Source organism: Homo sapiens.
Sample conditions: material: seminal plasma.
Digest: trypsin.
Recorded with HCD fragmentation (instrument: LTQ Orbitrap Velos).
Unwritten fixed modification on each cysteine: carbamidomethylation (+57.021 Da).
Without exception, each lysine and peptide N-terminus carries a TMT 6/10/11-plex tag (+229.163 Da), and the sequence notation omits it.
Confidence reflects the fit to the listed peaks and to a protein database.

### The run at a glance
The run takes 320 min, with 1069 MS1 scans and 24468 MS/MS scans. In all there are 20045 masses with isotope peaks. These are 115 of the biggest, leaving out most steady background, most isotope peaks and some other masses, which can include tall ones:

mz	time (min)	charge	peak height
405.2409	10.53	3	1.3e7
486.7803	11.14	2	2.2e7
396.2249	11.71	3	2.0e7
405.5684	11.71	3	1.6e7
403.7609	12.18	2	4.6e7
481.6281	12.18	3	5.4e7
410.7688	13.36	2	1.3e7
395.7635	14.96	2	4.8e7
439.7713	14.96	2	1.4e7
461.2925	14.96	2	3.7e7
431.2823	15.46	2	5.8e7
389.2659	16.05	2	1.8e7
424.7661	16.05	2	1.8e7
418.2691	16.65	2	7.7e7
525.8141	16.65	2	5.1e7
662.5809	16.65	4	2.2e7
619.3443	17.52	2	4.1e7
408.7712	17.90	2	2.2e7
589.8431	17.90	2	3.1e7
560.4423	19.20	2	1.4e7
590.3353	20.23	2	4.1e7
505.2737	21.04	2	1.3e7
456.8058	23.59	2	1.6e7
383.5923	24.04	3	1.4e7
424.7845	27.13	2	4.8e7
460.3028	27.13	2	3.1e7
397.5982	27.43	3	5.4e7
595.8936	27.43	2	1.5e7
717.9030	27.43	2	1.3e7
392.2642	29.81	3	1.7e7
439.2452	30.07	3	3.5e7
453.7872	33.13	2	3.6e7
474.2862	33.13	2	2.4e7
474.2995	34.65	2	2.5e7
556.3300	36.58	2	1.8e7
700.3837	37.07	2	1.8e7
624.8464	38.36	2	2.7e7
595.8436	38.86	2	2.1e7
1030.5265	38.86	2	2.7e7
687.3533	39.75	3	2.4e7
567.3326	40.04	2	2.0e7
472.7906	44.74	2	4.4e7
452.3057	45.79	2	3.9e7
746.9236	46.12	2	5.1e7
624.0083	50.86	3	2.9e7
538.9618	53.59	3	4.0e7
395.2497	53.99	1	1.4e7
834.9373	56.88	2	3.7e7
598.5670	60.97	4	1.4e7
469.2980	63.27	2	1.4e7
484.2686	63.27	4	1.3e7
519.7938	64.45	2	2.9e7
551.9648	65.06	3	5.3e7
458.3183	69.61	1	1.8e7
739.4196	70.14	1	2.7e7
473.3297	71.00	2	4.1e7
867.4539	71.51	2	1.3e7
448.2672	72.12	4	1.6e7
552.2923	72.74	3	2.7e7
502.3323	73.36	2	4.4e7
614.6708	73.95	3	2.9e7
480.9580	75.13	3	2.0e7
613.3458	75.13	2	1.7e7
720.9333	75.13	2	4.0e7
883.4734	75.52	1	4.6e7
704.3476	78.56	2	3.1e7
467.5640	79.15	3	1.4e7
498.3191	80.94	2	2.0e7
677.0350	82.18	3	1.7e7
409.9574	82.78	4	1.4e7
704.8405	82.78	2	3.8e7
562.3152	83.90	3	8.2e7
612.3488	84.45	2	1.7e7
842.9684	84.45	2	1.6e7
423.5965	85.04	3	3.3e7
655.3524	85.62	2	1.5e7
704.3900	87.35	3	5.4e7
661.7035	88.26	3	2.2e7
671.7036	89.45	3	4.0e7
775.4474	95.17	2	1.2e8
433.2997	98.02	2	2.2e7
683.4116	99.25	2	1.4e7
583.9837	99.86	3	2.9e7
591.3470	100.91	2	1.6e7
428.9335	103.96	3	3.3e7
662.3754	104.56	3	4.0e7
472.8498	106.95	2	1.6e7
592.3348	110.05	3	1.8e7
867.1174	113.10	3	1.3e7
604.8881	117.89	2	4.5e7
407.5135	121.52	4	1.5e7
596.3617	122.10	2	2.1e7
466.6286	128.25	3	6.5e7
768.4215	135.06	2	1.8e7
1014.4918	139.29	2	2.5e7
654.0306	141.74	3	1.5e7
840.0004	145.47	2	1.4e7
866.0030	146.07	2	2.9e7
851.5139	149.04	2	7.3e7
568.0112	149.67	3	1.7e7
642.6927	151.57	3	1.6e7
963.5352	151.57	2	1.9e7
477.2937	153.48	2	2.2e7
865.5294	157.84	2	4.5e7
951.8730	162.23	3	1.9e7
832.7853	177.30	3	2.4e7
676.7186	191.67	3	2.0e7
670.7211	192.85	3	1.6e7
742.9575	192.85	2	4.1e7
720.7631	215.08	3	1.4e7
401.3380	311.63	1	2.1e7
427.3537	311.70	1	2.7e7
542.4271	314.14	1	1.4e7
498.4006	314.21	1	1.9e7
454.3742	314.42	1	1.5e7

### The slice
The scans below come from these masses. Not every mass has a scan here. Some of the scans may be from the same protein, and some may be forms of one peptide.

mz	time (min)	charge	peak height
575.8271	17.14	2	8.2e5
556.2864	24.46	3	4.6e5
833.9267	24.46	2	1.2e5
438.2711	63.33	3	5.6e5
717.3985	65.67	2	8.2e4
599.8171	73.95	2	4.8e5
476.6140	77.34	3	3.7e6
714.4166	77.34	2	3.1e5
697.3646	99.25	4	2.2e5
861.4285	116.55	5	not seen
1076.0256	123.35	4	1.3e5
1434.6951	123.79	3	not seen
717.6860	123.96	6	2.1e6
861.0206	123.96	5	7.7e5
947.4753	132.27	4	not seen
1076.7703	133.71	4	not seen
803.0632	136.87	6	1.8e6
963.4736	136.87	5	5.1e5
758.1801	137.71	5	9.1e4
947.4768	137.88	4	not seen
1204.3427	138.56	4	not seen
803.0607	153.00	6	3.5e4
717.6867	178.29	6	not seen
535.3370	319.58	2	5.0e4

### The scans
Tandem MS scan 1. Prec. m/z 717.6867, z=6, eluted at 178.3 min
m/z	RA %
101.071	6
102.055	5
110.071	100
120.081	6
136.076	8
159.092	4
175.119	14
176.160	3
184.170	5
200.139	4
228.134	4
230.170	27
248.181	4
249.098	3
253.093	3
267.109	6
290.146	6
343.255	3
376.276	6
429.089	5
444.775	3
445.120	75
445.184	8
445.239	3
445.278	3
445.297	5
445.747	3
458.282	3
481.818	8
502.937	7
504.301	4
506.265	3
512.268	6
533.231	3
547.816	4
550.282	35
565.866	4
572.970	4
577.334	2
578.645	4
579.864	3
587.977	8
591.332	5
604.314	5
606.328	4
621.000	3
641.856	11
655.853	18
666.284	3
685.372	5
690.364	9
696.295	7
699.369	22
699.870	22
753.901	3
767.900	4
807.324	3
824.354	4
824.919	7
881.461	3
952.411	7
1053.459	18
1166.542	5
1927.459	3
Fragment annotation: imm. Q = 101.071; imm. E = 102.055; imm. H = 110.071; imm. Y = 136.076; y1 = 175.119; int NI-CO = 200.139; int NI = 228.134; cleaved tag = 230.170; int EH-H2O = 249.098; int DH = 253.093; int EH = 267.109; y2 = 290.146; b4^2 = 504.301; b9^3 = 512.268; y4 = 533.231; b5^2 = 547.816; b10^3 = 550.282; b11^3 = 587.977; b6^2 = 591.332; b12^3 = 621.000; b7^2 = 655.853; b8-H2O^2 = 690.364; y5 = 696.295; b8^2 = 699.369; b8^2 13C = 699.870; b9^2 = 767.900; y6-NH3 = 807.324; y6 = 824.354; b10^2 = 824.919; b11^2 = 881.461; y7 = 952.411; y8 = 1053.459; y9 = 1166.542
Proposed sequence: YKQESSESHNIVITEHEVAQDDHLTQQYNEDR, very high
Source protein: Semenogelin-2 (SEMG2, Q02383)

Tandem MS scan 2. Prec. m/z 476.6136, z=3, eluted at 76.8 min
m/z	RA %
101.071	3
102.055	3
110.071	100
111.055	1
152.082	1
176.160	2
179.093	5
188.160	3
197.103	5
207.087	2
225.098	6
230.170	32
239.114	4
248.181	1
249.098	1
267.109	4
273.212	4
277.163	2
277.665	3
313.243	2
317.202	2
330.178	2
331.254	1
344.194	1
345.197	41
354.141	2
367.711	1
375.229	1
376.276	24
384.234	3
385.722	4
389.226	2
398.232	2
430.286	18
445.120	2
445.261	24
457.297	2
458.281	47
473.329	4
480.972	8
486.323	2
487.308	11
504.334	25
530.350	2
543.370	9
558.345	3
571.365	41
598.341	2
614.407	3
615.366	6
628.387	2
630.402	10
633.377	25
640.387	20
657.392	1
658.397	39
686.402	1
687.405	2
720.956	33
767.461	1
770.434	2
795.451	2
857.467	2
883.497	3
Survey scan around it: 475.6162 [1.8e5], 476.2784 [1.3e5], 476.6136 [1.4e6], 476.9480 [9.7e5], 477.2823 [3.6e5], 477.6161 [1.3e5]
Fragment annotation: imm. Q = 101.071; imm. E = 102.055; imm. H = 110.071; int SH-CO = 197.103; int SH-H2O = 207.087; int SH = 225.098; cleaved tag = 230.170; int HE-CO = 239.114; int HE-H2O = 249.098; int HE = 267.109; a1 = 317.202; b1 = 345.197; int SHE = 354.141; y1 = 376.276; y4^2 = 385.722; b5-H2O^2 = 389.226; b5^2 = 398.232; a2 = 430.286; b2 = 458.281; y2-H2O = 486.323; y2-NH3 = 487.308; y2 = 504.334; a3 = 543.370; b3 = 571.365; y3-H2O = 615.366; a4 = 630.402; y3 = 633.377; b4-H2O = 640.387; b4 = 658.397; a5 = 767.461; y4 = 770.434; b5 = 795.451; y5 = 857.467
Proposed sequence: DLLSHEQK, very high
Source protein: Semenogelin-2 (SEMG2, Q02383) (or a close relative)

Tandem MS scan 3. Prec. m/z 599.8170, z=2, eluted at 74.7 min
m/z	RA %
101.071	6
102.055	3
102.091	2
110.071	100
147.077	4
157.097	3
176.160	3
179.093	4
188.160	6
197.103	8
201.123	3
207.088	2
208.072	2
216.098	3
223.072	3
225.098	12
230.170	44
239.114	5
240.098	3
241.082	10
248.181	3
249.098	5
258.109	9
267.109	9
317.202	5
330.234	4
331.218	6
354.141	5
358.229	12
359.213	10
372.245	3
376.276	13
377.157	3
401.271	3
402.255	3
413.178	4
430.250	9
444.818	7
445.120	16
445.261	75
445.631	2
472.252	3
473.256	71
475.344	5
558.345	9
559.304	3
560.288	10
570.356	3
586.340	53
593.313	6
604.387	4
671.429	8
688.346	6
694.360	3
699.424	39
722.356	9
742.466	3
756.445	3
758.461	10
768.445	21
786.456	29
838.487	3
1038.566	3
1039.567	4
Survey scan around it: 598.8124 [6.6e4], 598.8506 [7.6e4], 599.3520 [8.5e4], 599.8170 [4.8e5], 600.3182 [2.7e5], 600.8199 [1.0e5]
Fragment annotation: imm. Q = 101.071; imm. E = 102.055; imm. H = 110.071; y1 = 147.077; int SH-CO = 197.103; int LS = 201.123; int SH-H2O = 207.088; int SH = 225.098; cleaved tag = 230.170; int HE-CO = 239.114; int HE-H2O = 249.098; y2-H2O = 258.109; int HE = 267.109; a1 = 330.234; int SHE = 354.141; b1 = 358.229; y3 = 413.178; a2 = 445.261; b2 = 473.256; a3 = 558.345; b3 = 586.340; a4 = 671.429; b4 = 699.424; a5 = 758.461; b5-H2O = 768.445; b5 = 786.456
Proposed sequence: QDLLSHEQ, high
Source protein: Semenogelin-2 (SEMG2, Q02383) (or a close relative)

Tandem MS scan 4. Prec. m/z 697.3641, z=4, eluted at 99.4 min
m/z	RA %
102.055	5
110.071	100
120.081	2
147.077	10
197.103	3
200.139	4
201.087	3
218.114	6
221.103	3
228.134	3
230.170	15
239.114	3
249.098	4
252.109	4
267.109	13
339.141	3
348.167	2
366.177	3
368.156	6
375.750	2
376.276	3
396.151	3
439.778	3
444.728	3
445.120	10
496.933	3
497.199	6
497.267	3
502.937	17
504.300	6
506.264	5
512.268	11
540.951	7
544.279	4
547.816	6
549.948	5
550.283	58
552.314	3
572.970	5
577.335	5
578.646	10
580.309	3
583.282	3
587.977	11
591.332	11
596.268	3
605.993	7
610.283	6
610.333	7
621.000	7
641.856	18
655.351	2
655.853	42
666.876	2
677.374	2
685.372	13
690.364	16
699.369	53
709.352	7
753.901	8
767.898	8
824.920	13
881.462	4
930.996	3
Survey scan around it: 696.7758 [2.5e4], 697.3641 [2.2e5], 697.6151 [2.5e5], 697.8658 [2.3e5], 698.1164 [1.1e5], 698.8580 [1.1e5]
Compared with scan 1, the neutral mass is about 1514.65 Da lighter. Recurring here: scan 1's b8^2, b9^2, b9^3, b10^2, b10^3, b11^2, b11^3 and b12^3.
Fragment annotation: imm. E = 102.055; imm. H = 110.071; y1 = 147.077; int NI-CO = 200.139; y2-NH3 = 201.087; y2 = 218.114; int NI = 228.134; cleaved tag = 230.170; int EH-CO = 239.114; int EH-H2O = 249.098; int HN = 252.109; int EH = 267.109; int SHN = 339.141; int HEV-H2O = 348.167; int HEV = 366.177; int TEH = 368.156; b2^2 = 375.750; int EHE = 396.151; b3^2 = 439.778; int TEHE = 497.199; b4^2 = 504.300; b9^3 = 512.268; b5^2 = 547.816; b10^3 = 550.283; y5 = 583.282; b11^3 = 587.977; b6^2 = 591.332; b12^3 = 621.000; b7^2 = 655.853; b8-H2O^2 = 690.364; b8^2 = 699.369; b9^2 = 767.898; b10^2 = 824.920; b11^2 = 881.462; b12^2 = 930.996
Proposed sequence: YKQESSESHNIVITEHEVAQ, very high
Source protein: Semenogelin-2 (SEMG2, Q02383)

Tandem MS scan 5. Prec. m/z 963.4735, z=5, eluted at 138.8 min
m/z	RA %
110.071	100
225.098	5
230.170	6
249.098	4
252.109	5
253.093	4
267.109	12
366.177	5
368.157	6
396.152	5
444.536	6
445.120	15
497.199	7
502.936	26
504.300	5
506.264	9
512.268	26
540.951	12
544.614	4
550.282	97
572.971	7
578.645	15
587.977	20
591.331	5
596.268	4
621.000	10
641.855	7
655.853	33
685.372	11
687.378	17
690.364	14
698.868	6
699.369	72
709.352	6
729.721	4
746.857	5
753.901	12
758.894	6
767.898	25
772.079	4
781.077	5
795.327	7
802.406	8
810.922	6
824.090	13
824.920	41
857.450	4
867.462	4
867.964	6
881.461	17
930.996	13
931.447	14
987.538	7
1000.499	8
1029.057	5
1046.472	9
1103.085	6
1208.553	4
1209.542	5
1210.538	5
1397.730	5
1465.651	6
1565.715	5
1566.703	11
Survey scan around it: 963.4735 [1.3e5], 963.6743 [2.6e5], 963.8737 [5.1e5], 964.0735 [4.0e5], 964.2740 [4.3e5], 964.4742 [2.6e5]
Against scan 1, the neutral mass is about 512.25 Da heavier. The peaks in common include that scan's b8^2, b9^2, b9^3, b10^2, b10^3, b11^2, b11^3 and b12^3. Shifted by that mass: that scan's y1 to 687.378 (y6 here), y2 to 802.406 (y7 here), y5 to 1208.553 (y10 here), y8 to 1565.715 (y13 here).
Fragment annotation: imm. H = 110.071; int SH = 225.098; cleaved tag = 230.170; int EH-H2O = 249.098; int HN = 252.109; int DH = 253.093; int EH = 267.109; int HEV = 366.177; int TEH = 368.157; int EHE = 396.152; int TEHE = 497.199; b4^2 = 504.300; b9^3 = 512.268; b10^3 = 550.282; b11^3 = 587.977; b6^2 = 591.331; y10-NH3^2 = 596.268; b12^3 = 621.000; b7^2 = 655.853; y6 = 687.378; b8-H2O^2 = 690.364; b8^2 = 699.369; b9-H2O^2 = 758.894; b9^2 = 767.898; b16^3 = 781.077; y7 = 802.406; b17^3 = 824.090; b10^2 = 824.920; b11^2 = 881.461; b12^2 = 930.996; y8 = 931.447; b13^2 = 987.538; b14-H2O^2 = 1029.057; y10 = 1208.553; b8 = 1397.730; y13 = 1565.715
Proposed sequence: YKQESSESHNIVITEHEVAQDDHLTQQYNEDRNPIST, high
Source protein: Semenogelin-2 (SEMG2, Q02383)

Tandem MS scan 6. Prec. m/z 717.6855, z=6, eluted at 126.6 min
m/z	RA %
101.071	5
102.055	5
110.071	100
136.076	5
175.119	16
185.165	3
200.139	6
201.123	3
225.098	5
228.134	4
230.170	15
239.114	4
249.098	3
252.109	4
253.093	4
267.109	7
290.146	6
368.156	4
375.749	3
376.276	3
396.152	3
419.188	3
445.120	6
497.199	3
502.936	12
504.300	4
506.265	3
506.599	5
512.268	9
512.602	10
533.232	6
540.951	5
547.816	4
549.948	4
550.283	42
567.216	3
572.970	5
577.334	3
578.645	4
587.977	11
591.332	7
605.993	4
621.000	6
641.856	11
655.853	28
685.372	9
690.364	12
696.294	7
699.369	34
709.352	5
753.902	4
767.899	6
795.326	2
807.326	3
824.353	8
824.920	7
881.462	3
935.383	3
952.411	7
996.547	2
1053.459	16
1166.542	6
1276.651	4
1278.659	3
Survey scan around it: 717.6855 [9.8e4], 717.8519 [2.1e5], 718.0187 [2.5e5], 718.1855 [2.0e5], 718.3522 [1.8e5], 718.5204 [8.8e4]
The same precursor as scan 1, but 52 min earlier. Shared peaks include scan 1's y1, y2, y4, y5, y6, y7, y8 and y9.
Fragment annotation: imm. Q = 101.071; imm. E = 102.055; imm. H = 110.071; imm. Y = 136.076; y1 = 175.119; int NI-CO = 200.139; int SH = 225.098; int NI = 228.134; cleaved tag = 230.170; int EH-CO = 239.114; int EH-H2O = 249.098; int HN = 252.109; int DH = 253.093; int EH = 267.109; y2 = 290.146; int TEH = 368.156; b2^2 = 375.749; int EHE = 396.152; y3 = 419.188; int TEHE = 497.199; b4^2 = 504.300; b9^3 = 512.268; b9^3 13C = 512.602; y4 = 533.232; b5^2 = 547.816; b10^3 = 550.283; b11^3 = 587.977; b6^2 = 591.332; b12^3 = 621.000; b7^2 = 655.853; b8-H2O^2 = 690.364; y5 = 696.294; b8^2 = 699.369; b9^2 = 767.899; y6-NH3 = 807.326; y6 = 824.353; b10^2 = 824.920; b11^2 = 881.462; y7-NH3 = 935.383; y7 = 952.411; y8 = 1053.459; y9 = 1166.542; b18-NH3^2 = 1276.651
Proposed sequence: YKQESSESHNIVITEHEVAQDDHLTQQYNEDR, very high
Source protein: Semenogelin-2 (SEMG2, Q02383)

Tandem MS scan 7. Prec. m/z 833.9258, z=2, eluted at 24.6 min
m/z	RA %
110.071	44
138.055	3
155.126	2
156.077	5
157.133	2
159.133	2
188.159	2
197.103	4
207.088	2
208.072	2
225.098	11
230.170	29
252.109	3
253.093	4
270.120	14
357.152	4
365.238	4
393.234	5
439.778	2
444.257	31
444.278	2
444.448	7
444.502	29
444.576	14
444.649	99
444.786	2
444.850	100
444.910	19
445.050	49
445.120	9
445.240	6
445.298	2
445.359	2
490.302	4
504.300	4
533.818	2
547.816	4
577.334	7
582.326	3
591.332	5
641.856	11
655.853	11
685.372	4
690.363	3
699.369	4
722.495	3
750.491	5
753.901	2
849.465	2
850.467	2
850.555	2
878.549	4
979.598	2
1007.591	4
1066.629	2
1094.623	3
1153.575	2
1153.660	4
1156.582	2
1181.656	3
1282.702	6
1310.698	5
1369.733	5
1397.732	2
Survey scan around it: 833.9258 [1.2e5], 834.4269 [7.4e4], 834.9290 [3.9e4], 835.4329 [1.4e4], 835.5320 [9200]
Relative to scan 4, this peptide measures about 1119.59 Da lighter. The peaks in common include scan 4's b5^2, b6^2, b7^2 and b8^2.
Fragment annotation: imm. H = 110.071; cleaved tag = 230.170; y2-H2O = 252.109; y2-NH3 = 253.093; y2 = 270.120; y3 = 357.152; a1 = 365.238; b1 = 393.234; b5^2 = 547.816; b6-H2O^2 = 582.326; b6^2 = 591.332; b7^2 = 655.853; b8-H2O^2 = 690.363; b8^2 = 699.369; a2 = 722.495; b2 = 750.491; a3 = 850.555; b3 = 878.549; a4 = 979.598; b4 = 1007.591; a5 = 1066.629; b5 = 1094.623; a6 = 1153.660; b6 = 1181.656; a7 = 1282.702; b7 = 1310.698; a8 = 1369.733; b8 = 1397.732
Proposed sequence: YKQESSESHN, very high
Source protein: Semenogelin-2 (SEMG2, Q02383)

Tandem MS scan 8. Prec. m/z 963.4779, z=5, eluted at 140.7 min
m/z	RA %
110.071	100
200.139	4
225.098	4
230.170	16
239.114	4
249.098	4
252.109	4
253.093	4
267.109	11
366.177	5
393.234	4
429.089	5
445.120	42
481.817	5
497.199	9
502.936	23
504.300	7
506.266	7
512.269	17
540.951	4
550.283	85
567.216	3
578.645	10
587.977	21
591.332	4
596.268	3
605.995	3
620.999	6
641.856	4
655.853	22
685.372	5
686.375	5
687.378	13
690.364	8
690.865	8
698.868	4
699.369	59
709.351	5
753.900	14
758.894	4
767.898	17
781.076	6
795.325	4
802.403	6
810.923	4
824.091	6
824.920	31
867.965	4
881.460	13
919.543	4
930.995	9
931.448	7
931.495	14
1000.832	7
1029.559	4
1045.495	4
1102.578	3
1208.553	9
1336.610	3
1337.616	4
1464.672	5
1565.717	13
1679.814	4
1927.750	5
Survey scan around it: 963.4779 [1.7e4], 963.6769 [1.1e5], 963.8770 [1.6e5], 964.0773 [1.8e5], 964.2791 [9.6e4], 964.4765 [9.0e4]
Same precursor as scan 5, but 2 min later. Shared peaks include that scan's b12^3, b16^3, b17^3, y6, y7, y8, y10 and y13.
Fragment annotation: imm. H = 110.071; int SH = 225.098; cleaved tag = 230.170; int EH-CO = 239.114; int EH-H2O = 249.098; int HN = 252.109; int DH = 253.093; int EH = 267.109; int HEV = 366.177; b1 = 393.234; int TEHE = 497.199; b4^2 = 504.300; b9^3 = 512.269; b10^3 = 550.283; b11^3 = 587.977; b6^2 = 591.332; y10-NH3^2 = 596.268; b12^3 = 620.999; b7^2 = 655.853; y6 = 687.378; b8-H2O^2 = 690.364; b8-H2O^2 13C = 690.865; b8^2 = 699.369; b9-H2O^2 = 758.894; b9^2 = 767.898; b16^3 = 781.076; y7 = 802.403; b17^3 = 824.091; b10^2 = 824.920; b11^2 = 881.460; b12^2 = 930.995; y8 = 931.448; b12^2 13C = 931.495; y9 = 1045.495; b15^2 = 1102.578; y10 = 1208.553; y11 = 1336.610; y11 13C = 1337.616; y12 = 1464.672; y13 = 1565.717
Proposed sequence: YKQESSESHNIVITEHEVAQDDHLTQQYNEDRNPIST, high
Source protein: Semenogelin-2 (SEMG2, Q02383)

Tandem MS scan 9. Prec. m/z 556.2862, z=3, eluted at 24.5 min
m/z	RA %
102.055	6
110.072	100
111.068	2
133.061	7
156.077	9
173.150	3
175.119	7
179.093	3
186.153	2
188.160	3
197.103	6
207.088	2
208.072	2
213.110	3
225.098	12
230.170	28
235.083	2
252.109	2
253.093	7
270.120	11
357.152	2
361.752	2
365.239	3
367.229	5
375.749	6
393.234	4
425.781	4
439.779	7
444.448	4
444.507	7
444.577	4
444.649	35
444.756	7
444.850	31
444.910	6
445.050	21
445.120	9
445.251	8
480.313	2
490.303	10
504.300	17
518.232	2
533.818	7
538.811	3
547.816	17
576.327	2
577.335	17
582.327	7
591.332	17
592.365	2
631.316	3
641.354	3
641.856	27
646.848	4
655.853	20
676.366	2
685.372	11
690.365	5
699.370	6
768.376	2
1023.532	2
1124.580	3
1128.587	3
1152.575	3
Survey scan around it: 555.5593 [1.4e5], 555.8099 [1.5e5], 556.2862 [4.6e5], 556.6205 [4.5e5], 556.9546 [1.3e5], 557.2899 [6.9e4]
Same neutral mass as scan 7, at another charge and at about the same time. Shared peaks include that scan's b1, b5^2, b6^2, b7^2, b8^2, y2 and y3.
Fragment annotation: imm. E = 102.055; imm. H = 110.072; y1 = 133.061; int SH-CO = 197.103; int SH-H2O = 207.088; int SH = 225.098; cleaved tag = 230.170; y2-H2O = 252.109; y2-NH3 = 253.093; y2 = 270.120; y3 = 357.152; a1 = 365.239; b2^2 = 375.749; b1 = 393.234; b3^2 = 439.779; b4^2 = 504.300; b5-H2O^2 = 538.811; b5^2 = 547.816; b6-H2O^2 = 582.327; b6^2 = 591.332; b7-H2O^2 = 646.848; b7^2 = 655.853; b8-H2O^2 = 690.365; b8^2 = 699.370
Proposed sequence: YKQESSESHN, very high
Source protein: Semenogelin-2 (SEMG2, Q02383)

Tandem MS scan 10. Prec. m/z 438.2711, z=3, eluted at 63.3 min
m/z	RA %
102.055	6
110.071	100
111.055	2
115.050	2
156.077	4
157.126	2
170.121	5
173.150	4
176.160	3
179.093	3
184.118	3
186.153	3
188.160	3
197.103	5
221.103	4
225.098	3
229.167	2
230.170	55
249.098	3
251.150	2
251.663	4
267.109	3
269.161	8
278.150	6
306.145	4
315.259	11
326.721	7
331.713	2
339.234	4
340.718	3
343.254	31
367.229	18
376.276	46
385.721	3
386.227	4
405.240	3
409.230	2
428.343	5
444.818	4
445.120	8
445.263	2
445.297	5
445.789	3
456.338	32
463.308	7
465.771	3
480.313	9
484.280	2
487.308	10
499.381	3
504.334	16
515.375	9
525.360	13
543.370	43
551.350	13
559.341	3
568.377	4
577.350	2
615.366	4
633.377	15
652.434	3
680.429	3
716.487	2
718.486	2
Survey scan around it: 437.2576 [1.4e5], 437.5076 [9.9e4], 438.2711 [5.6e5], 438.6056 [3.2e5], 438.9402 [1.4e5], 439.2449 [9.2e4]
Against scan 2, this peptide measures about 115.03 Da lighter. The peaks in common include scan 2's y1, y2, y3 and y4^2. Moved by the same mass, divided by the ion's charge: that scan's b2 to 343.254 (b1 here), b3 to 456.338 (b2 here), b4 to 543.370 (b3 here), b5 to 680.429 (b4 here), b5^2 to 340.718 (b4^2 here).
Fragment annotation: imm. E = 102.055; imm. H = 110.071; int SH-CO = 197.103; int SH = 225.098; cleaved tag = 230.170; int HE-H2O = 249.098; int HE = 267.109; a1 = 315.259; b4-H2O^2 = 331.713; b4^2 = 340.718; b1 = 343.254; y1 = 376.276; y4^2 = 385.721; b5^2 = 405.240; a2 = 428.343; b2 = 456.338; y2-NH3 = 487.308; y2 = 504.334; a3 = 515.375; b3-H2O = 525.360; b3 = 543.370; y3-H2O = 615.366; y3 = 633.377; a4 = 652.434; b4 = 680.429
Proposed sequence: LLSHEQK, very high
Source protein: Semenogelin-2 (SEMG2, Q02383) (or a close relative)

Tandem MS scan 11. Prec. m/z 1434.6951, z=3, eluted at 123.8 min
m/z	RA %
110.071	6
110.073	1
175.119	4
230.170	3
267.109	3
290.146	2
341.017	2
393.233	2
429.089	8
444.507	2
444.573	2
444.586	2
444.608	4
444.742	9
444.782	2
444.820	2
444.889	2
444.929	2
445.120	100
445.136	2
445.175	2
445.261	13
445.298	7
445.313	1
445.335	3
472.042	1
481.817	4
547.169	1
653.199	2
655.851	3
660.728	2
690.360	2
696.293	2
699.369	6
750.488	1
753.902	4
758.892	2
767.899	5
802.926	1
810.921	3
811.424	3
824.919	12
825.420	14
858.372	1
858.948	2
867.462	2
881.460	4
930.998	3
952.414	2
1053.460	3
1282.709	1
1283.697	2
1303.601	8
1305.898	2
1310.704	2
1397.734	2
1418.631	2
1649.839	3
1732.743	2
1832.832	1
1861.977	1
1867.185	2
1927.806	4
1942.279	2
Fragment annotation: imm. H = 110.071; y1 = 175.119; cleaved tag = 230.170; y2 = 290.146; b1 = 393.233; b7^2 = 655.851; b8-H2O^2 = 690.360; y5 = 696.293; b8^2 = 699.369; b2 = 750.488; b9-H2O^2 = 758.892; b9^2 = 767.899; b10^2 = 824.919; b10^2 13C = 825.420; y14-NH3^2 = 858.372; b11^2 = 881.460; b12^2 = 930.998; y7 = 952.414; y8 = 1053.460; a7 = 1282.709; y10 = 1303.601; b7 = 1310.704; b8 = 1397.734; y11 = 1418.631; y14 = 1732.743
Proposed sequence: YKQESSESHNIVITEHEVAQDDHLTQQYNEDR with an M+1 precursor, high
Source protein: Semenogelin-2 (SEMG2, Q02383)

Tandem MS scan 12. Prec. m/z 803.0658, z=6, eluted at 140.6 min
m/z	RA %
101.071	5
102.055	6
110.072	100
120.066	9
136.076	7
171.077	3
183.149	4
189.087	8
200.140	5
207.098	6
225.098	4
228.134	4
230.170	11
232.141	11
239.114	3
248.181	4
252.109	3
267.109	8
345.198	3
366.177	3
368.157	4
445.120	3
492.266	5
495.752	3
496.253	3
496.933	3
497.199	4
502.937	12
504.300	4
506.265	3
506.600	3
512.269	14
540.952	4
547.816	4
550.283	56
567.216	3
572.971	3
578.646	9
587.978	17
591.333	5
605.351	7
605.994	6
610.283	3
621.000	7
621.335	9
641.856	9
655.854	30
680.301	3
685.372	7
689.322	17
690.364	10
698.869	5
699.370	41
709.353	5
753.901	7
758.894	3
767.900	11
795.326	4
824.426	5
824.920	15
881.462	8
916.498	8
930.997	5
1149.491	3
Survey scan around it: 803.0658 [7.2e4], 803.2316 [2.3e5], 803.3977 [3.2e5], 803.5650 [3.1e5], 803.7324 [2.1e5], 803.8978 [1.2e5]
The same neutral mass as scan 8, at another charge and at about the same time. The peaks in common include scan 8's b9^2, b9^3, b10^2, b10^3, b11^2, b11^3, b12^2 and b12^3.
Fragment annotation: imm. Q = 101.071; y1-H2O = 102.055; imm. H = 110.072; y1 = 120.066; imm. Y = 136.076; y2-H2O = 189.087; int NI-CO = 200.140; y2 = 207.098; int SH = 225.098; int NI = 228.134; cleaved tag = 230.170; int EH-CO = 239.114; int HN = 252.109; int EH = 267.109; int HEV = 366.177; int TEH = 368.157; int TEHE = 497.199; b4^2 = 504.300; b9^3 = 512.269; b5^2 = 547.816; b10^3 = 550.283; b11^3 = 587.978; b6^2 = 591.333; b12^3 = 621.000; b12^3 13C = 621.335; b7^2 = 655.854; b8-H2O^2 = 690.364; b8^2 = 699.370; b9-H2O^2 = 758.894; b9^2 = 767.900; b10^2 = 824.920; b11^2 = 881.462; b12^2 = 930.997
Proposed sequence: YKQESSESHNIVITEHEVAQDDHLTQQYNEDRNPIST, high
Source protein: Semenogelin-2 (SEMG2, Q02383)

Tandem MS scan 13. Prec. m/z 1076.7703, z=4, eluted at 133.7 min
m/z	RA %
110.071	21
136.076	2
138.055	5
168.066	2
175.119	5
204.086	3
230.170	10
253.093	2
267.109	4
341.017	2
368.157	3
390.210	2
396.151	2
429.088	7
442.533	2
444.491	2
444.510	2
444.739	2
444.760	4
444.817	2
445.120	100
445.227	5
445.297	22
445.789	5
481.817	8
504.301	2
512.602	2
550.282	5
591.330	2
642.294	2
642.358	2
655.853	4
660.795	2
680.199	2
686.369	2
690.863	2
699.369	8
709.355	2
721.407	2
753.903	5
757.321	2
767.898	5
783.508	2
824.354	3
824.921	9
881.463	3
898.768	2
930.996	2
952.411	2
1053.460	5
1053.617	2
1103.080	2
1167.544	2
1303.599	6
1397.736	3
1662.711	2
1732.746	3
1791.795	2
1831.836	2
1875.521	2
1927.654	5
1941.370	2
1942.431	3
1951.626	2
Fragment annotation: imm. H = 110.071; imm. Y = 136.076; y1 = 175.119; cleaved tag = 230.170; int TEH = 368.157; int EHE = 396.151; b4^2 = 504.301; b10^3 = 550.282; b6^2 = 591.330; b7^2 = 655.853; b8^2 = 699.369; b9^2 = 767.898; y6 = 824.354; b10^2 = 824.921; b11^2 = 881.463; b12^2 = 930.996; y7 = 952.411; y8 = 1053.460; y10 = 1303.599; b8 = 1397.736; y14 = 1732.746; y15 = 1831.836
Proposed sequence: YKQESSESHNIVITEHEVAQDDHLTQQYNEDR with an M+3 precursor, low / YKQESSESHNIVITEHEVAQ[Deamidated]DDHLTQQYNEDR with an M+2 precursor, low
Deamidation and a 13C precursor both add about 1 Da.
Source protein: Semenogelin-2 (SEMG2, Q02383)

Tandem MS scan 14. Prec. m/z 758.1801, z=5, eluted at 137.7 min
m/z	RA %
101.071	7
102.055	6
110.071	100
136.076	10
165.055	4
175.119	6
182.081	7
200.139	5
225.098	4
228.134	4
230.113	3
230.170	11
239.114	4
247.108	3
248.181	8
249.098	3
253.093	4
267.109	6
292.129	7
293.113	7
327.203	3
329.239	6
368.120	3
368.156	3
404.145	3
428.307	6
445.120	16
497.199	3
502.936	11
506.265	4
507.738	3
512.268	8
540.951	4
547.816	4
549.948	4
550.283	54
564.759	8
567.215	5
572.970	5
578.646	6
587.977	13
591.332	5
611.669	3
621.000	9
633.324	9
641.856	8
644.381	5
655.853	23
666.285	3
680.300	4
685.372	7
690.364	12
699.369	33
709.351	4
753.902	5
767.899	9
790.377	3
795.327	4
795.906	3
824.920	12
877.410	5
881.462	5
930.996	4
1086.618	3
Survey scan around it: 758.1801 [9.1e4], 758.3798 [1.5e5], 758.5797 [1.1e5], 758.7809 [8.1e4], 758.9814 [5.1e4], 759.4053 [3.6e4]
Against scan 6, this peptide measures about 514.21 Da lighter. Recurring here: that scan's b8^2, b9^2, b9^3, b10^2, b10^3, b11^2, b11^3 and b12^3.
Fragment annotation: imm. Q = 101.071; imm. E = 102.055; imm. H = 110.071; imm. Y = 136.076; y1 = 182.081; int NI-CO = 200.139; int SH = 225.098; int NI = 228.134; int TQ = 230.113; cleaved tag = 230.170; int EH-CO = 239.114; int EH-H2O = 249.098; int DH = 253.093; int EH = 267.109; y2-H2O = 292.129; y2-NH3 = 293.113; int NIV = 327.203; int DDH = 368.120; int TEH = 368.156; int TEHE = 497.199; b9^3 = 512.268; b5^2 = 547.816; b10^3 = 550.283; b11^3 = 587.977; b6^2 = 591.332; b12^3 = 621.000; b7^2 = 655.853; b8-H2O^2 = 690.364; b8^2 = 699.369; b9^2 = 767.899; b10^2 = 824.920; b11^2 = 881.462; b12^2 = 930.996
Proposed sequence: YKQESSESHNIVITEHEVAQDDHLTQQY, high
Source protein: Semenogelin-2 (SEMG2, Q02383)

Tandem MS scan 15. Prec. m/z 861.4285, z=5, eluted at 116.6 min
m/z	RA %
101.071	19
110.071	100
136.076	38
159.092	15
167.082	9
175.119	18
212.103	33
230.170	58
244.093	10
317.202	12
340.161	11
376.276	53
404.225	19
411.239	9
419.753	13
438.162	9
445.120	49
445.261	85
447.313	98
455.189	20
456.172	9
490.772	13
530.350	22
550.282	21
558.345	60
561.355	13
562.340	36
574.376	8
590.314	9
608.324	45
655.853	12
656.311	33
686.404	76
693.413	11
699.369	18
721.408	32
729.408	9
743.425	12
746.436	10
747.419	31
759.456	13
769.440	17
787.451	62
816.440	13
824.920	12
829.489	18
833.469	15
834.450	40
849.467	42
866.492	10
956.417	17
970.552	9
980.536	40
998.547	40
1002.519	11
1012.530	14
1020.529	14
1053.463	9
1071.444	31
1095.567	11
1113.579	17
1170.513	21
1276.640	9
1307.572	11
Fragment annotation: imm. Q = 101.071; imm. H = 110.071; imm. Y = 136.076; y1 = 175.119; cleaved tag = 230.170; b10^3 = 550.282; b7^2 = 655.853; b8^2 = 699.369; b10^2 = 824.920; y8 = 1053.463
Proposed sequence: YKQESSESHNIVITEHEVAQDDHLTQQYNEDR with an M+2 precursor, low / SQLQQVEEYHNSEQERM[Oxidation]RNEISDLTEELHQK with an M+1 precursor, very low
More than one sequence is compatible with the scan.
Source protein: Semenogelin-2 (SEMG2, Q02383), if the peptide is right

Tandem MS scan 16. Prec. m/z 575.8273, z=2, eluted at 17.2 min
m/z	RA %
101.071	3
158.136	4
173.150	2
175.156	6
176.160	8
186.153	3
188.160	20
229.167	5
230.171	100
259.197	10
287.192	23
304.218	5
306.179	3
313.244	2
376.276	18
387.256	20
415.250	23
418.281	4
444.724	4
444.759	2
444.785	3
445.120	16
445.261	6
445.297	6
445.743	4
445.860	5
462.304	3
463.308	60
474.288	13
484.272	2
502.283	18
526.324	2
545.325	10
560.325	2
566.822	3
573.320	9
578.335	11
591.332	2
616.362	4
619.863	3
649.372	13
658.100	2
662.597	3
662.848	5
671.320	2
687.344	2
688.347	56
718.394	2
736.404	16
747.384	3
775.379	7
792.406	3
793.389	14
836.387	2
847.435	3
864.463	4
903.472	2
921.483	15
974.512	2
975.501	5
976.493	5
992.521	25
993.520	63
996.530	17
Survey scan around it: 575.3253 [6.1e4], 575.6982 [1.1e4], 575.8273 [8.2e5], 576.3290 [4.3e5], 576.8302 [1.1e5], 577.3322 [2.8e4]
Fragment annotation: imm. Q = 101.071; cleaved tag = 230.171; a1 = 259.197; b1 = 287.192; y1 = 376.276; a2 = 387.256; b2 = 415.250; y2-H2O = 445.297; y2 = 463.308; a3 = 474.288; b3-H2O = 484.272; b3 = 502.283; a4 = 545.325; y3-H2O = 560.325; precursor-H2O^2 = 566.822; b4 = 573.320; y3 = 578.335; y4 = 649.372; b5-NH3 = 671.320; b5 = 688.347; y5-H2O = 718.394; y5 = 736.404; a6 = 747.384; b6 = 775.379; y6-NH3 = 847.435; y6 = 864.463
Proposed sequence: GQSADSK, very high
Source protein: Semenogelin-2 (SEMG2, Q02383)

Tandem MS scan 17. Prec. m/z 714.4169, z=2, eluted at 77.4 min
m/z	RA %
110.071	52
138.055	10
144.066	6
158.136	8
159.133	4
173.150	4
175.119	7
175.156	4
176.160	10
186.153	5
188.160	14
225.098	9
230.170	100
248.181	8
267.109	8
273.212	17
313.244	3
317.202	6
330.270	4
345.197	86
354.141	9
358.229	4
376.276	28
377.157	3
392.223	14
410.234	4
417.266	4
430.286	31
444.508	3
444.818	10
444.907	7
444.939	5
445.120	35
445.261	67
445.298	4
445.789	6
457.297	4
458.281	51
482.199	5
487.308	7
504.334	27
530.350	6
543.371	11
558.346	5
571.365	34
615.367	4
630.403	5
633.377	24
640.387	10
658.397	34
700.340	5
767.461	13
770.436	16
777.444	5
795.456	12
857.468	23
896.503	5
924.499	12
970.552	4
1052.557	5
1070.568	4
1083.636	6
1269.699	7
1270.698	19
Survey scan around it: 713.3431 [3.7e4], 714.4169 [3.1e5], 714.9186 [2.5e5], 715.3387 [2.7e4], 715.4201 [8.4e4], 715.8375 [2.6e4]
Same neutral mass as scan 2, in a different charge state. The peaks in common include scan 2's b3, b4, b5, y1, y2, y3, y4 and y5.
Fragment annotation: imm. H = 110.071; int SH = 225.098; cleaved tag = 230.170; int HE = 267.109; a1 = 317.202; b1 = 345.197; int SHE = 354.141; y1 = 376.276; a2 = 430.286; b2 = 458.281; int SHEQ = 482.199; y2-NH3 = 487.308; y2 = 504.334; a3 = 543.371; b3 = 571.365; y3-H2O = 615.367; a4 = 630.403; y3 = 633.377; b4-H2O = 640.387; b4 = 658.397; a5 = 767.461; y4 = 770.436; b5-H2O = 777.444; b5 = 795.456; y5 = 857.468; a6 = 896.503; b6 = 924.499; y6 = 970.552; b7 = 1052.557; y7 = 1083.636
Proposed sequence: DLLSHEQK, very high
Source protein: Semenogelin-2 (SEMG2, Q02383) (or a close relative)

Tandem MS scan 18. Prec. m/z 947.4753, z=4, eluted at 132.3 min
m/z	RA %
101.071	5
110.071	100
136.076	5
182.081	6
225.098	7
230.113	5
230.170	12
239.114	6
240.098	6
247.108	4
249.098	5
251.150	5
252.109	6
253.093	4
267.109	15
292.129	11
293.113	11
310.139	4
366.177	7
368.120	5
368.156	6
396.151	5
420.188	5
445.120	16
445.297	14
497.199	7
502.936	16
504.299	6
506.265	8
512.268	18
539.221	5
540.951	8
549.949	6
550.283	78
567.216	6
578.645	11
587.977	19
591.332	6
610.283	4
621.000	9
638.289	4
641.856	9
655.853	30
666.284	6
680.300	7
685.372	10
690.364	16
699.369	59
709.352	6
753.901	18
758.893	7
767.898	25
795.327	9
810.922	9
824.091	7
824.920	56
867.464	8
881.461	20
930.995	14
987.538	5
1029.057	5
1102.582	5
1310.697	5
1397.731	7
Same neutral mass as scan 14, in a different charge state, but 5 min earlier. Recurring here: that scan's b9^3, b10^2, b10^3, b11^2, b11^3, b12^2, b12^3 and y1.
Fragment annotation: imm. Q = 101.071; imm. H = 110.071; imm. Y = 136.076; y1 = 182.081; int SH = 225.098; int TQ = 230.113; cleaved tag = 230.170; int EH-CO = 239.114; int EH-H2O = 249.098; int HL = 251.150; int HN = 252.109; int DH = 253.093; int EH = 267.109; y2-H2O = 292.129; y2-NH3 = 293.113; y2 = 310.139; int HEV = 366.177; int DDH = 368.120; int TEH = 368.156; int EHE = 396.151; y3-H2O = 420.188; int TEHE = 497.199; b4^2 = 504.299; b9^3 = 512.268; b10^3 = 550.283; b11^3 = 587.977; b6^2 = 591.332; b12^3 = 621.000; b7^2 = 655.853; b8-H2O^2 = 690.364; b8^2 = 699.369; b9-H2O^2 = 758.893; b9^2 = 767.898; b17^3 = 824.091; b10^2 = 824.920; b11^2 = 881.461; b12^2 = 930.995; b13^2 = 987.538; b14-H2O^2 = 1029.057; b15^2 = 1102.582; b7 = 1310.697; b8 = 1397.731
Proposed sequence: YKQESSESHNIVITEHEVAQDDHLTQQY, high
Source protein: Semenogelin-2 (SEMG2, Q02383)

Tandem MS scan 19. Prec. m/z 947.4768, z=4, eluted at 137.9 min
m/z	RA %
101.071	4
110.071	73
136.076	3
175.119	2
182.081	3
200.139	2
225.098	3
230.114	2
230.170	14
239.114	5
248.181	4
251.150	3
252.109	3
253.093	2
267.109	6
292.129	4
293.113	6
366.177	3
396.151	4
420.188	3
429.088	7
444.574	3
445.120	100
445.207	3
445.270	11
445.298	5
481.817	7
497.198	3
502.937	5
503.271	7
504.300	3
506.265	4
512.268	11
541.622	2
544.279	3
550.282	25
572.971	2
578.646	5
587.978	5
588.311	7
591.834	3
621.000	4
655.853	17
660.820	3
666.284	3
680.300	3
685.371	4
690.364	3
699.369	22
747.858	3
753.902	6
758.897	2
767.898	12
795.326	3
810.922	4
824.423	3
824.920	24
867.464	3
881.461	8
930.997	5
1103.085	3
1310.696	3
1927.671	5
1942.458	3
Same precursor as scan 18, but 6 min later. Shared peaks include scan 18's b9^3, b10^2, b10^3, b11^2, b11^3, b12^2, b12^3 and y1.
Fragment annotation: imm. Q = 101.071; imm. H = 110.071; imm. Y = 136.076; y1 = 182.081; int SH = 225.098; int TQ = 230.114; cleaved tag = 230.170; int EH-CO = 239.114; int HL = 251.150; int HN = 252.109; int DH = 253.093; int EH = 267.109; y2-H2O = 292.129; y2-NH3 = 293.113; int HEV = 366.177; int EHE = 396.151; y3-H2O = 420.188; int TEHE = 497.198; b4^2 = 504.300; b9^3 = 512.268; b10^3 = 550.282; b11^3 = 587.978; b11^3 13C = 588.311; b12^3 = 621.000; b7^2 = 655.853; b8-H2O^2 = 690.364; b8^2 = 699.369; b9-H2O^2 = 758.897; b9^2 = 767.898; b10^2 = 824.920; b11^2 = 881.461; b12^2 = 930.997; b7 = 1310.696
Proposed sequence: YKQESSESHNIVITEHEVAQDDHLTQQY, high
Source protein: Semenogelin-2 (SEMG2, Q02383)

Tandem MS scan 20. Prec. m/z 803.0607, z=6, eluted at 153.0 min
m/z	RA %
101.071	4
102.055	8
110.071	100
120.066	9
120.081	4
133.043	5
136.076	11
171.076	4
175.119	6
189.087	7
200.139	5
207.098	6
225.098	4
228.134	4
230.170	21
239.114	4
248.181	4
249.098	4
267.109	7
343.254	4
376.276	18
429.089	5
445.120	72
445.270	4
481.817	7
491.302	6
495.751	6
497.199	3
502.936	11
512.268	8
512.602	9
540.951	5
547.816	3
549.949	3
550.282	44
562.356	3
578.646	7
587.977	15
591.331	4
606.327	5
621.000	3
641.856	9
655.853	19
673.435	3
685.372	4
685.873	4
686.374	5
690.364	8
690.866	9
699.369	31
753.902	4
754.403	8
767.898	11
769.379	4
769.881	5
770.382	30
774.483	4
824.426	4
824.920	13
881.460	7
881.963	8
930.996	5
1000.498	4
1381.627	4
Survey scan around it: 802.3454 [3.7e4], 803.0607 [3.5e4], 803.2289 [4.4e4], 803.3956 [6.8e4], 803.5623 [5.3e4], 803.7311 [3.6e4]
Same neutral mass as scan 5, at another charge, but 14 min later. The peaks in common include scan 5's b9^2, b9^3, b10^2, b10^3, b11^2, b11^3, b12^2 and b12^3.
Fragment annotation: imm. Q = 101.071; y1-H2O = 102.055; imm. H = 110.071; y1 = 120.066; imm. Y = 136.076; y2-H2O = 189.087; int NI-CO = 200.139; y2 = 207.098; int SH = 225.098; int NI = 228.134; cleaved tag = 230.170; int EH-CO = 239.114; int EH-H2O = 249.098; int EH = 267.109; int TEHE = 497.199; b9^3 = 512.268; b9^3 13C = 512.602; b5^2 = 547.816; b10^3 = 550.282; b11^3 = 587.977; b6^2 = 591.331; b12^3 = 621.000; b7^2 = 655.853; b8-H2O^2 = 690.364; b8-H2O^2 13C = 690.866; b8^2 = 699.369; b9^2 = 767.898; b10^2 = 824.920; b11^2 = 881.460; b11^2 13C = 881.963; b12^2 = 930.996
Proposed sequence: YKQESSESHNIVITEHEVAQDDHLTQQYNEDRNPIST, high
Source protein: Semenogelin-2 (SEMG2, Q02383)

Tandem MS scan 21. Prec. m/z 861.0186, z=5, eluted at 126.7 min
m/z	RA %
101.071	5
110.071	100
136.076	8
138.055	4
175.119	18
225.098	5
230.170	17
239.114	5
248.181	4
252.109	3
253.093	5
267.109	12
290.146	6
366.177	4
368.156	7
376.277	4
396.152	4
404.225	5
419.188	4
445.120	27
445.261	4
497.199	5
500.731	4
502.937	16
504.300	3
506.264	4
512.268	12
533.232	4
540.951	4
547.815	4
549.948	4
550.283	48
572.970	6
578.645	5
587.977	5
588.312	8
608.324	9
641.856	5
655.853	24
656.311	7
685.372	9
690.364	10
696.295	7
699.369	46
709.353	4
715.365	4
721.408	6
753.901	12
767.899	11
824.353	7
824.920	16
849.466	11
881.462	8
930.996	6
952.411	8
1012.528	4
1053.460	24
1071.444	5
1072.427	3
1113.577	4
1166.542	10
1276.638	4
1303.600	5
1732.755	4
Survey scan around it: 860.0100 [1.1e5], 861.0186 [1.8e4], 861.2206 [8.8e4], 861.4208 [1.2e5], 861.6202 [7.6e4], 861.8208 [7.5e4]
Same neutral mass as scan 6, at another charge and at about the same time. The peaks in common include scan 6's y2, y3, y4, y5, y6, y7, y8 and y9.
Fragment annotation: imm. Q = 101.071; imm. H = 110.071; imm. Y = 136.076; y1 = 175.119; int SH = 225.098; cleaved tag = 230.170; int EH-CO = 239.114; int HN = 252.109; int DH = 253.093; int EH = 267.109; y2 = 290.146; int HEV = 366.177; int TEH = 368.156; int EHE = 396.152; y3 = 419.188; int TEHE = 497.199; b4^2 = 504.300; b9^3 = 512.268; y4 = 533.232; b5^2 = 547.815; b10^3 = 550.283; b11^3 = 587.977; b11^3 13C = 588.312; b7^2 = 655.853; b8-H2O^2 = 690.364; y5 = 696.295; b8^2 = 699.369; b9^2 = 767.899; y6 = 824.353; b10^2 = 824.920; b11^2 = 881.462; b12^2 = 930.996; y7 = 952.411; y8 = 1053.460; y9 = 1166.542; y10 = 1303.600; y14 = 1732.755
Proposed sequence: YKQESSESHNIVITEHEVAQDDHLTQQYNEDR, very high
Source protein: Semenogelin-2 (SEMG2, Q02383)

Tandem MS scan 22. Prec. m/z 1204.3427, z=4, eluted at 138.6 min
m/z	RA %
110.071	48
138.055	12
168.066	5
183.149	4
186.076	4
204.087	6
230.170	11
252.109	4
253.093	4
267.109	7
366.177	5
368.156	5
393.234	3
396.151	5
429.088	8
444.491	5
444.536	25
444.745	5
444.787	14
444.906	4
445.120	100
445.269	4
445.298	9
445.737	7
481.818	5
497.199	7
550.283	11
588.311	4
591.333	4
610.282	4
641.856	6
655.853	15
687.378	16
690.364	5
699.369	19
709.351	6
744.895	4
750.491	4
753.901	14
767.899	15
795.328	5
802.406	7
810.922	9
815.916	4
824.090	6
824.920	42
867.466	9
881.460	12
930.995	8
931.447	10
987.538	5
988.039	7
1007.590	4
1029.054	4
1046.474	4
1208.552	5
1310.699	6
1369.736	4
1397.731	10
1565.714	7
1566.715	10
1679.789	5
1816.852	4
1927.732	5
Fragment annotation: imm. H = 110.071; cleaved tag = 230.170; int HN = 252.109; int DH = 253.093; int EH = 267.109; int HEV = 366.177; int TEH = 368.156; b1 = 393.234; int EHE = 396.151; int TEHE = 497.199; b10^3 = 550.283; b6^2 = 591.333; b7^2 = 655.853; y6 = 687.378; b8-H2O^2 = 690.364; b8^2 = 699.369; b2 = 750.491; b9^2 = 767.899; y7 = 802.406; b10-H2O^2 = 815.916; b17^3 = 824.090; b10^2 = 824.920; b11^2 = 881.460; b12^2 = 930.995; y8 = 931.447; b13^2 = 987.538; b13^2 13C = 988.039; b4 = 1007.590; b14-H2O^2 = 1029.054; y10 = 1208.552; b7 = 1310.699; a8 = 1369.736; b8 = 1397.731; y13 = 1565.714; y13 13C = 1566.715; y31^2 = 1816.852
Proposed sequence: YKQESSESHNIVITEHEVAQDDHLTQQYNEDRNPIST with an M+1 precursor, moderate / YKQESSESHNIVITEHEVAQDDHLTQQYN[Deamidated]EDRNPIST, very low
Deamidation and a 13C precursor both add about 1 Da.
Source protein: Semenogelin-2 (SEMG2, Q02383), if the peptide is right

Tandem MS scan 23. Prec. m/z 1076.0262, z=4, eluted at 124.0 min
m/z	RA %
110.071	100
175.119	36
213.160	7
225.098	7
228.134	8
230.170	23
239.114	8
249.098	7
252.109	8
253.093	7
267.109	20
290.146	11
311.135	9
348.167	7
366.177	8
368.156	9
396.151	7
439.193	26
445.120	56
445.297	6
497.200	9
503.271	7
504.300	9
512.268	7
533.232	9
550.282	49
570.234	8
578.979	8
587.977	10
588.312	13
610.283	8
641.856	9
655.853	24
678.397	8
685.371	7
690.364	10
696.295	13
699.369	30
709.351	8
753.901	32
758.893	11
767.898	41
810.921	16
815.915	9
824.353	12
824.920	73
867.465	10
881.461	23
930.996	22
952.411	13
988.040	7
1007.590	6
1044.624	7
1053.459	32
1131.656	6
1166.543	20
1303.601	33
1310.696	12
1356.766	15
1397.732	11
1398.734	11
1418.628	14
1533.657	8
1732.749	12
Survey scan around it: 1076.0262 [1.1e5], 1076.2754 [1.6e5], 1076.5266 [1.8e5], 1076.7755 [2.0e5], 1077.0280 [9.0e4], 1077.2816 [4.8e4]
Same neutral mass as scan 1, in a different charge state, but 54 min earlier. Shared peaks include scan 1's y1, y2, y4, y5, y6, y7, y8 and y9.
Fragment annotation: imm. H = 110.071; y1 = 175.119; int IV = 213.160; int SH = 225.098; int NI = 228.134; cleaved tag = 230.170; int EH-CO = 239.114; int EH-H2O = 249.098; int HN = 252.109; int DH = 253.093; int EH = 267.109; y2 = 290.146; int HEV-H2O = 348.167; int HEV = 366.177; int TEH = 368.156; int EHE = 396.151; int TEHE = 497.200; b4^2 = 504.300; b9^3 = 512.268; y4 = 533.232; b10^3 = 550.282; b11^3 = 587.977; b11^3 13C = 588.312; b7^2 = 655.853; b8-H2O^2 = 690.364; y5 = 696.295; b8^2 = 699.369; b9-H2O^2 = 758.893; b9^2 = 767.898; b10-H2O^2 = 815.915; y6 = 824.353; b10^2 = 824.920; b11^2 = 881.461; b12^2 = 930.996; y7 = 952.411; b4 = 1007.590; y8 = 1053.459; y9 = 1166.543; y10 = 1303.601; b7 = 1310.696; b8 = 1397.732; b8 13C = 1398.734; y11 = 1418.628; y12 = 1533.657; y14 = 1732.749
Proposed sequence: YKQESSESHNIVITEHEVAQDDHLTQQYNEDR, very high
Source protein: Semenogelin-2 (SEMG2, Q02383)

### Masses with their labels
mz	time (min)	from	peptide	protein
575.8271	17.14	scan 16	GQSADSK	SEMG2
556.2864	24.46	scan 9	YKQESSESHN	SEMG2
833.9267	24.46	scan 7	YKQESSESHN	SEMG2
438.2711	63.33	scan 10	LLSHEQK	SEMG2 (or a close relative)
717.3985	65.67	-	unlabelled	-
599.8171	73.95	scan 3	QDLLSHEQ	SEMG2 (or a close relative)
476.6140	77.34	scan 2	DLLSHEQK	SEMG2 (or a close relative)
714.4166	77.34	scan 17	DLLSHEQK	SEMG2 (or a close relative)
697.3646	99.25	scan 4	YKQESSESHNIVITEHEVAQ	SEMG2
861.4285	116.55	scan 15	YKQESSESHNIVITEHEVAQDDHLTQQYNEDR with an M+2 precursor (uncertain)	SEMG2, if the peptide is right
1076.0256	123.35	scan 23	YKQESSESHNIVITEHEVAQDDHLTQQYNEDR	SEMG2
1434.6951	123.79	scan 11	YKQESSESHNIVITEHEVAQDDHLTQQYNEDR with an M+1 precursor	SEMG2
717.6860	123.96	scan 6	YKQESSESHNIVITEHEVAQDDHLTQQYNEDR	SEMG2
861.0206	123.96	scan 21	YKQESSESHNIVITEHEVAQDDHLTQQYNEDR	SEMG2
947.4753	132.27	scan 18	YKQESSESHNIVITEHEVAQDDHLTQQY	SEMG2
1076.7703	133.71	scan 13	YKQESSESHNIVITEHEVAQDDHLTQQYNEDR with an M+3 precursor (uncertain)	SEMG2
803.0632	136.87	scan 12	YKQESSESHNIVITEHEVAQDDHLTQQYNEDRNPIST	SEMG2
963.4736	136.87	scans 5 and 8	YKQESSESHNIVITEHEVAQDDHLTQQYNEDRNPIST	SEMG2
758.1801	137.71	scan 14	YKQESSESHNIVITEHEVAQDDHLTQQY	SEMG2
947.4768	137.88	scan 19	YKQESSESHNIVITEHEVAQDDHLTQQY	SEMG2
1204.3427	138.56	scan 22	YKQESSESHNIVITEHEVAQDDHLTQQYNEDRNPIST with an M+1 precursor (uncertain)	SEMG2, if the peptide is right
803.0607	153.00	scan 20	YKQESSESHNIVITEHEVAQDDHLTQQYNEDRNPIST	SEMG2
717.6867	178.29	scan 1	YKQESSESHNIVITEHEVAQDDHLTQQYNEDR	SEMG2
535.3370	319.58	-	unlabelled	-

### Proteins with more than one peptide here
- Scans 1, 2, 3, 4, 5, 6, 7, 8, 9, 10, 11, 12, 13, 14, 16, 17, 18, 19, 20, 21 and 23: 9 peptides of Semenogelin-2 (SEMG2, Q02383). These scans cover residues 528-543 and 546-582 of its 582 residues. 3 of the peptides could also come from a close relative. Scans 15 and 22 may belong here too.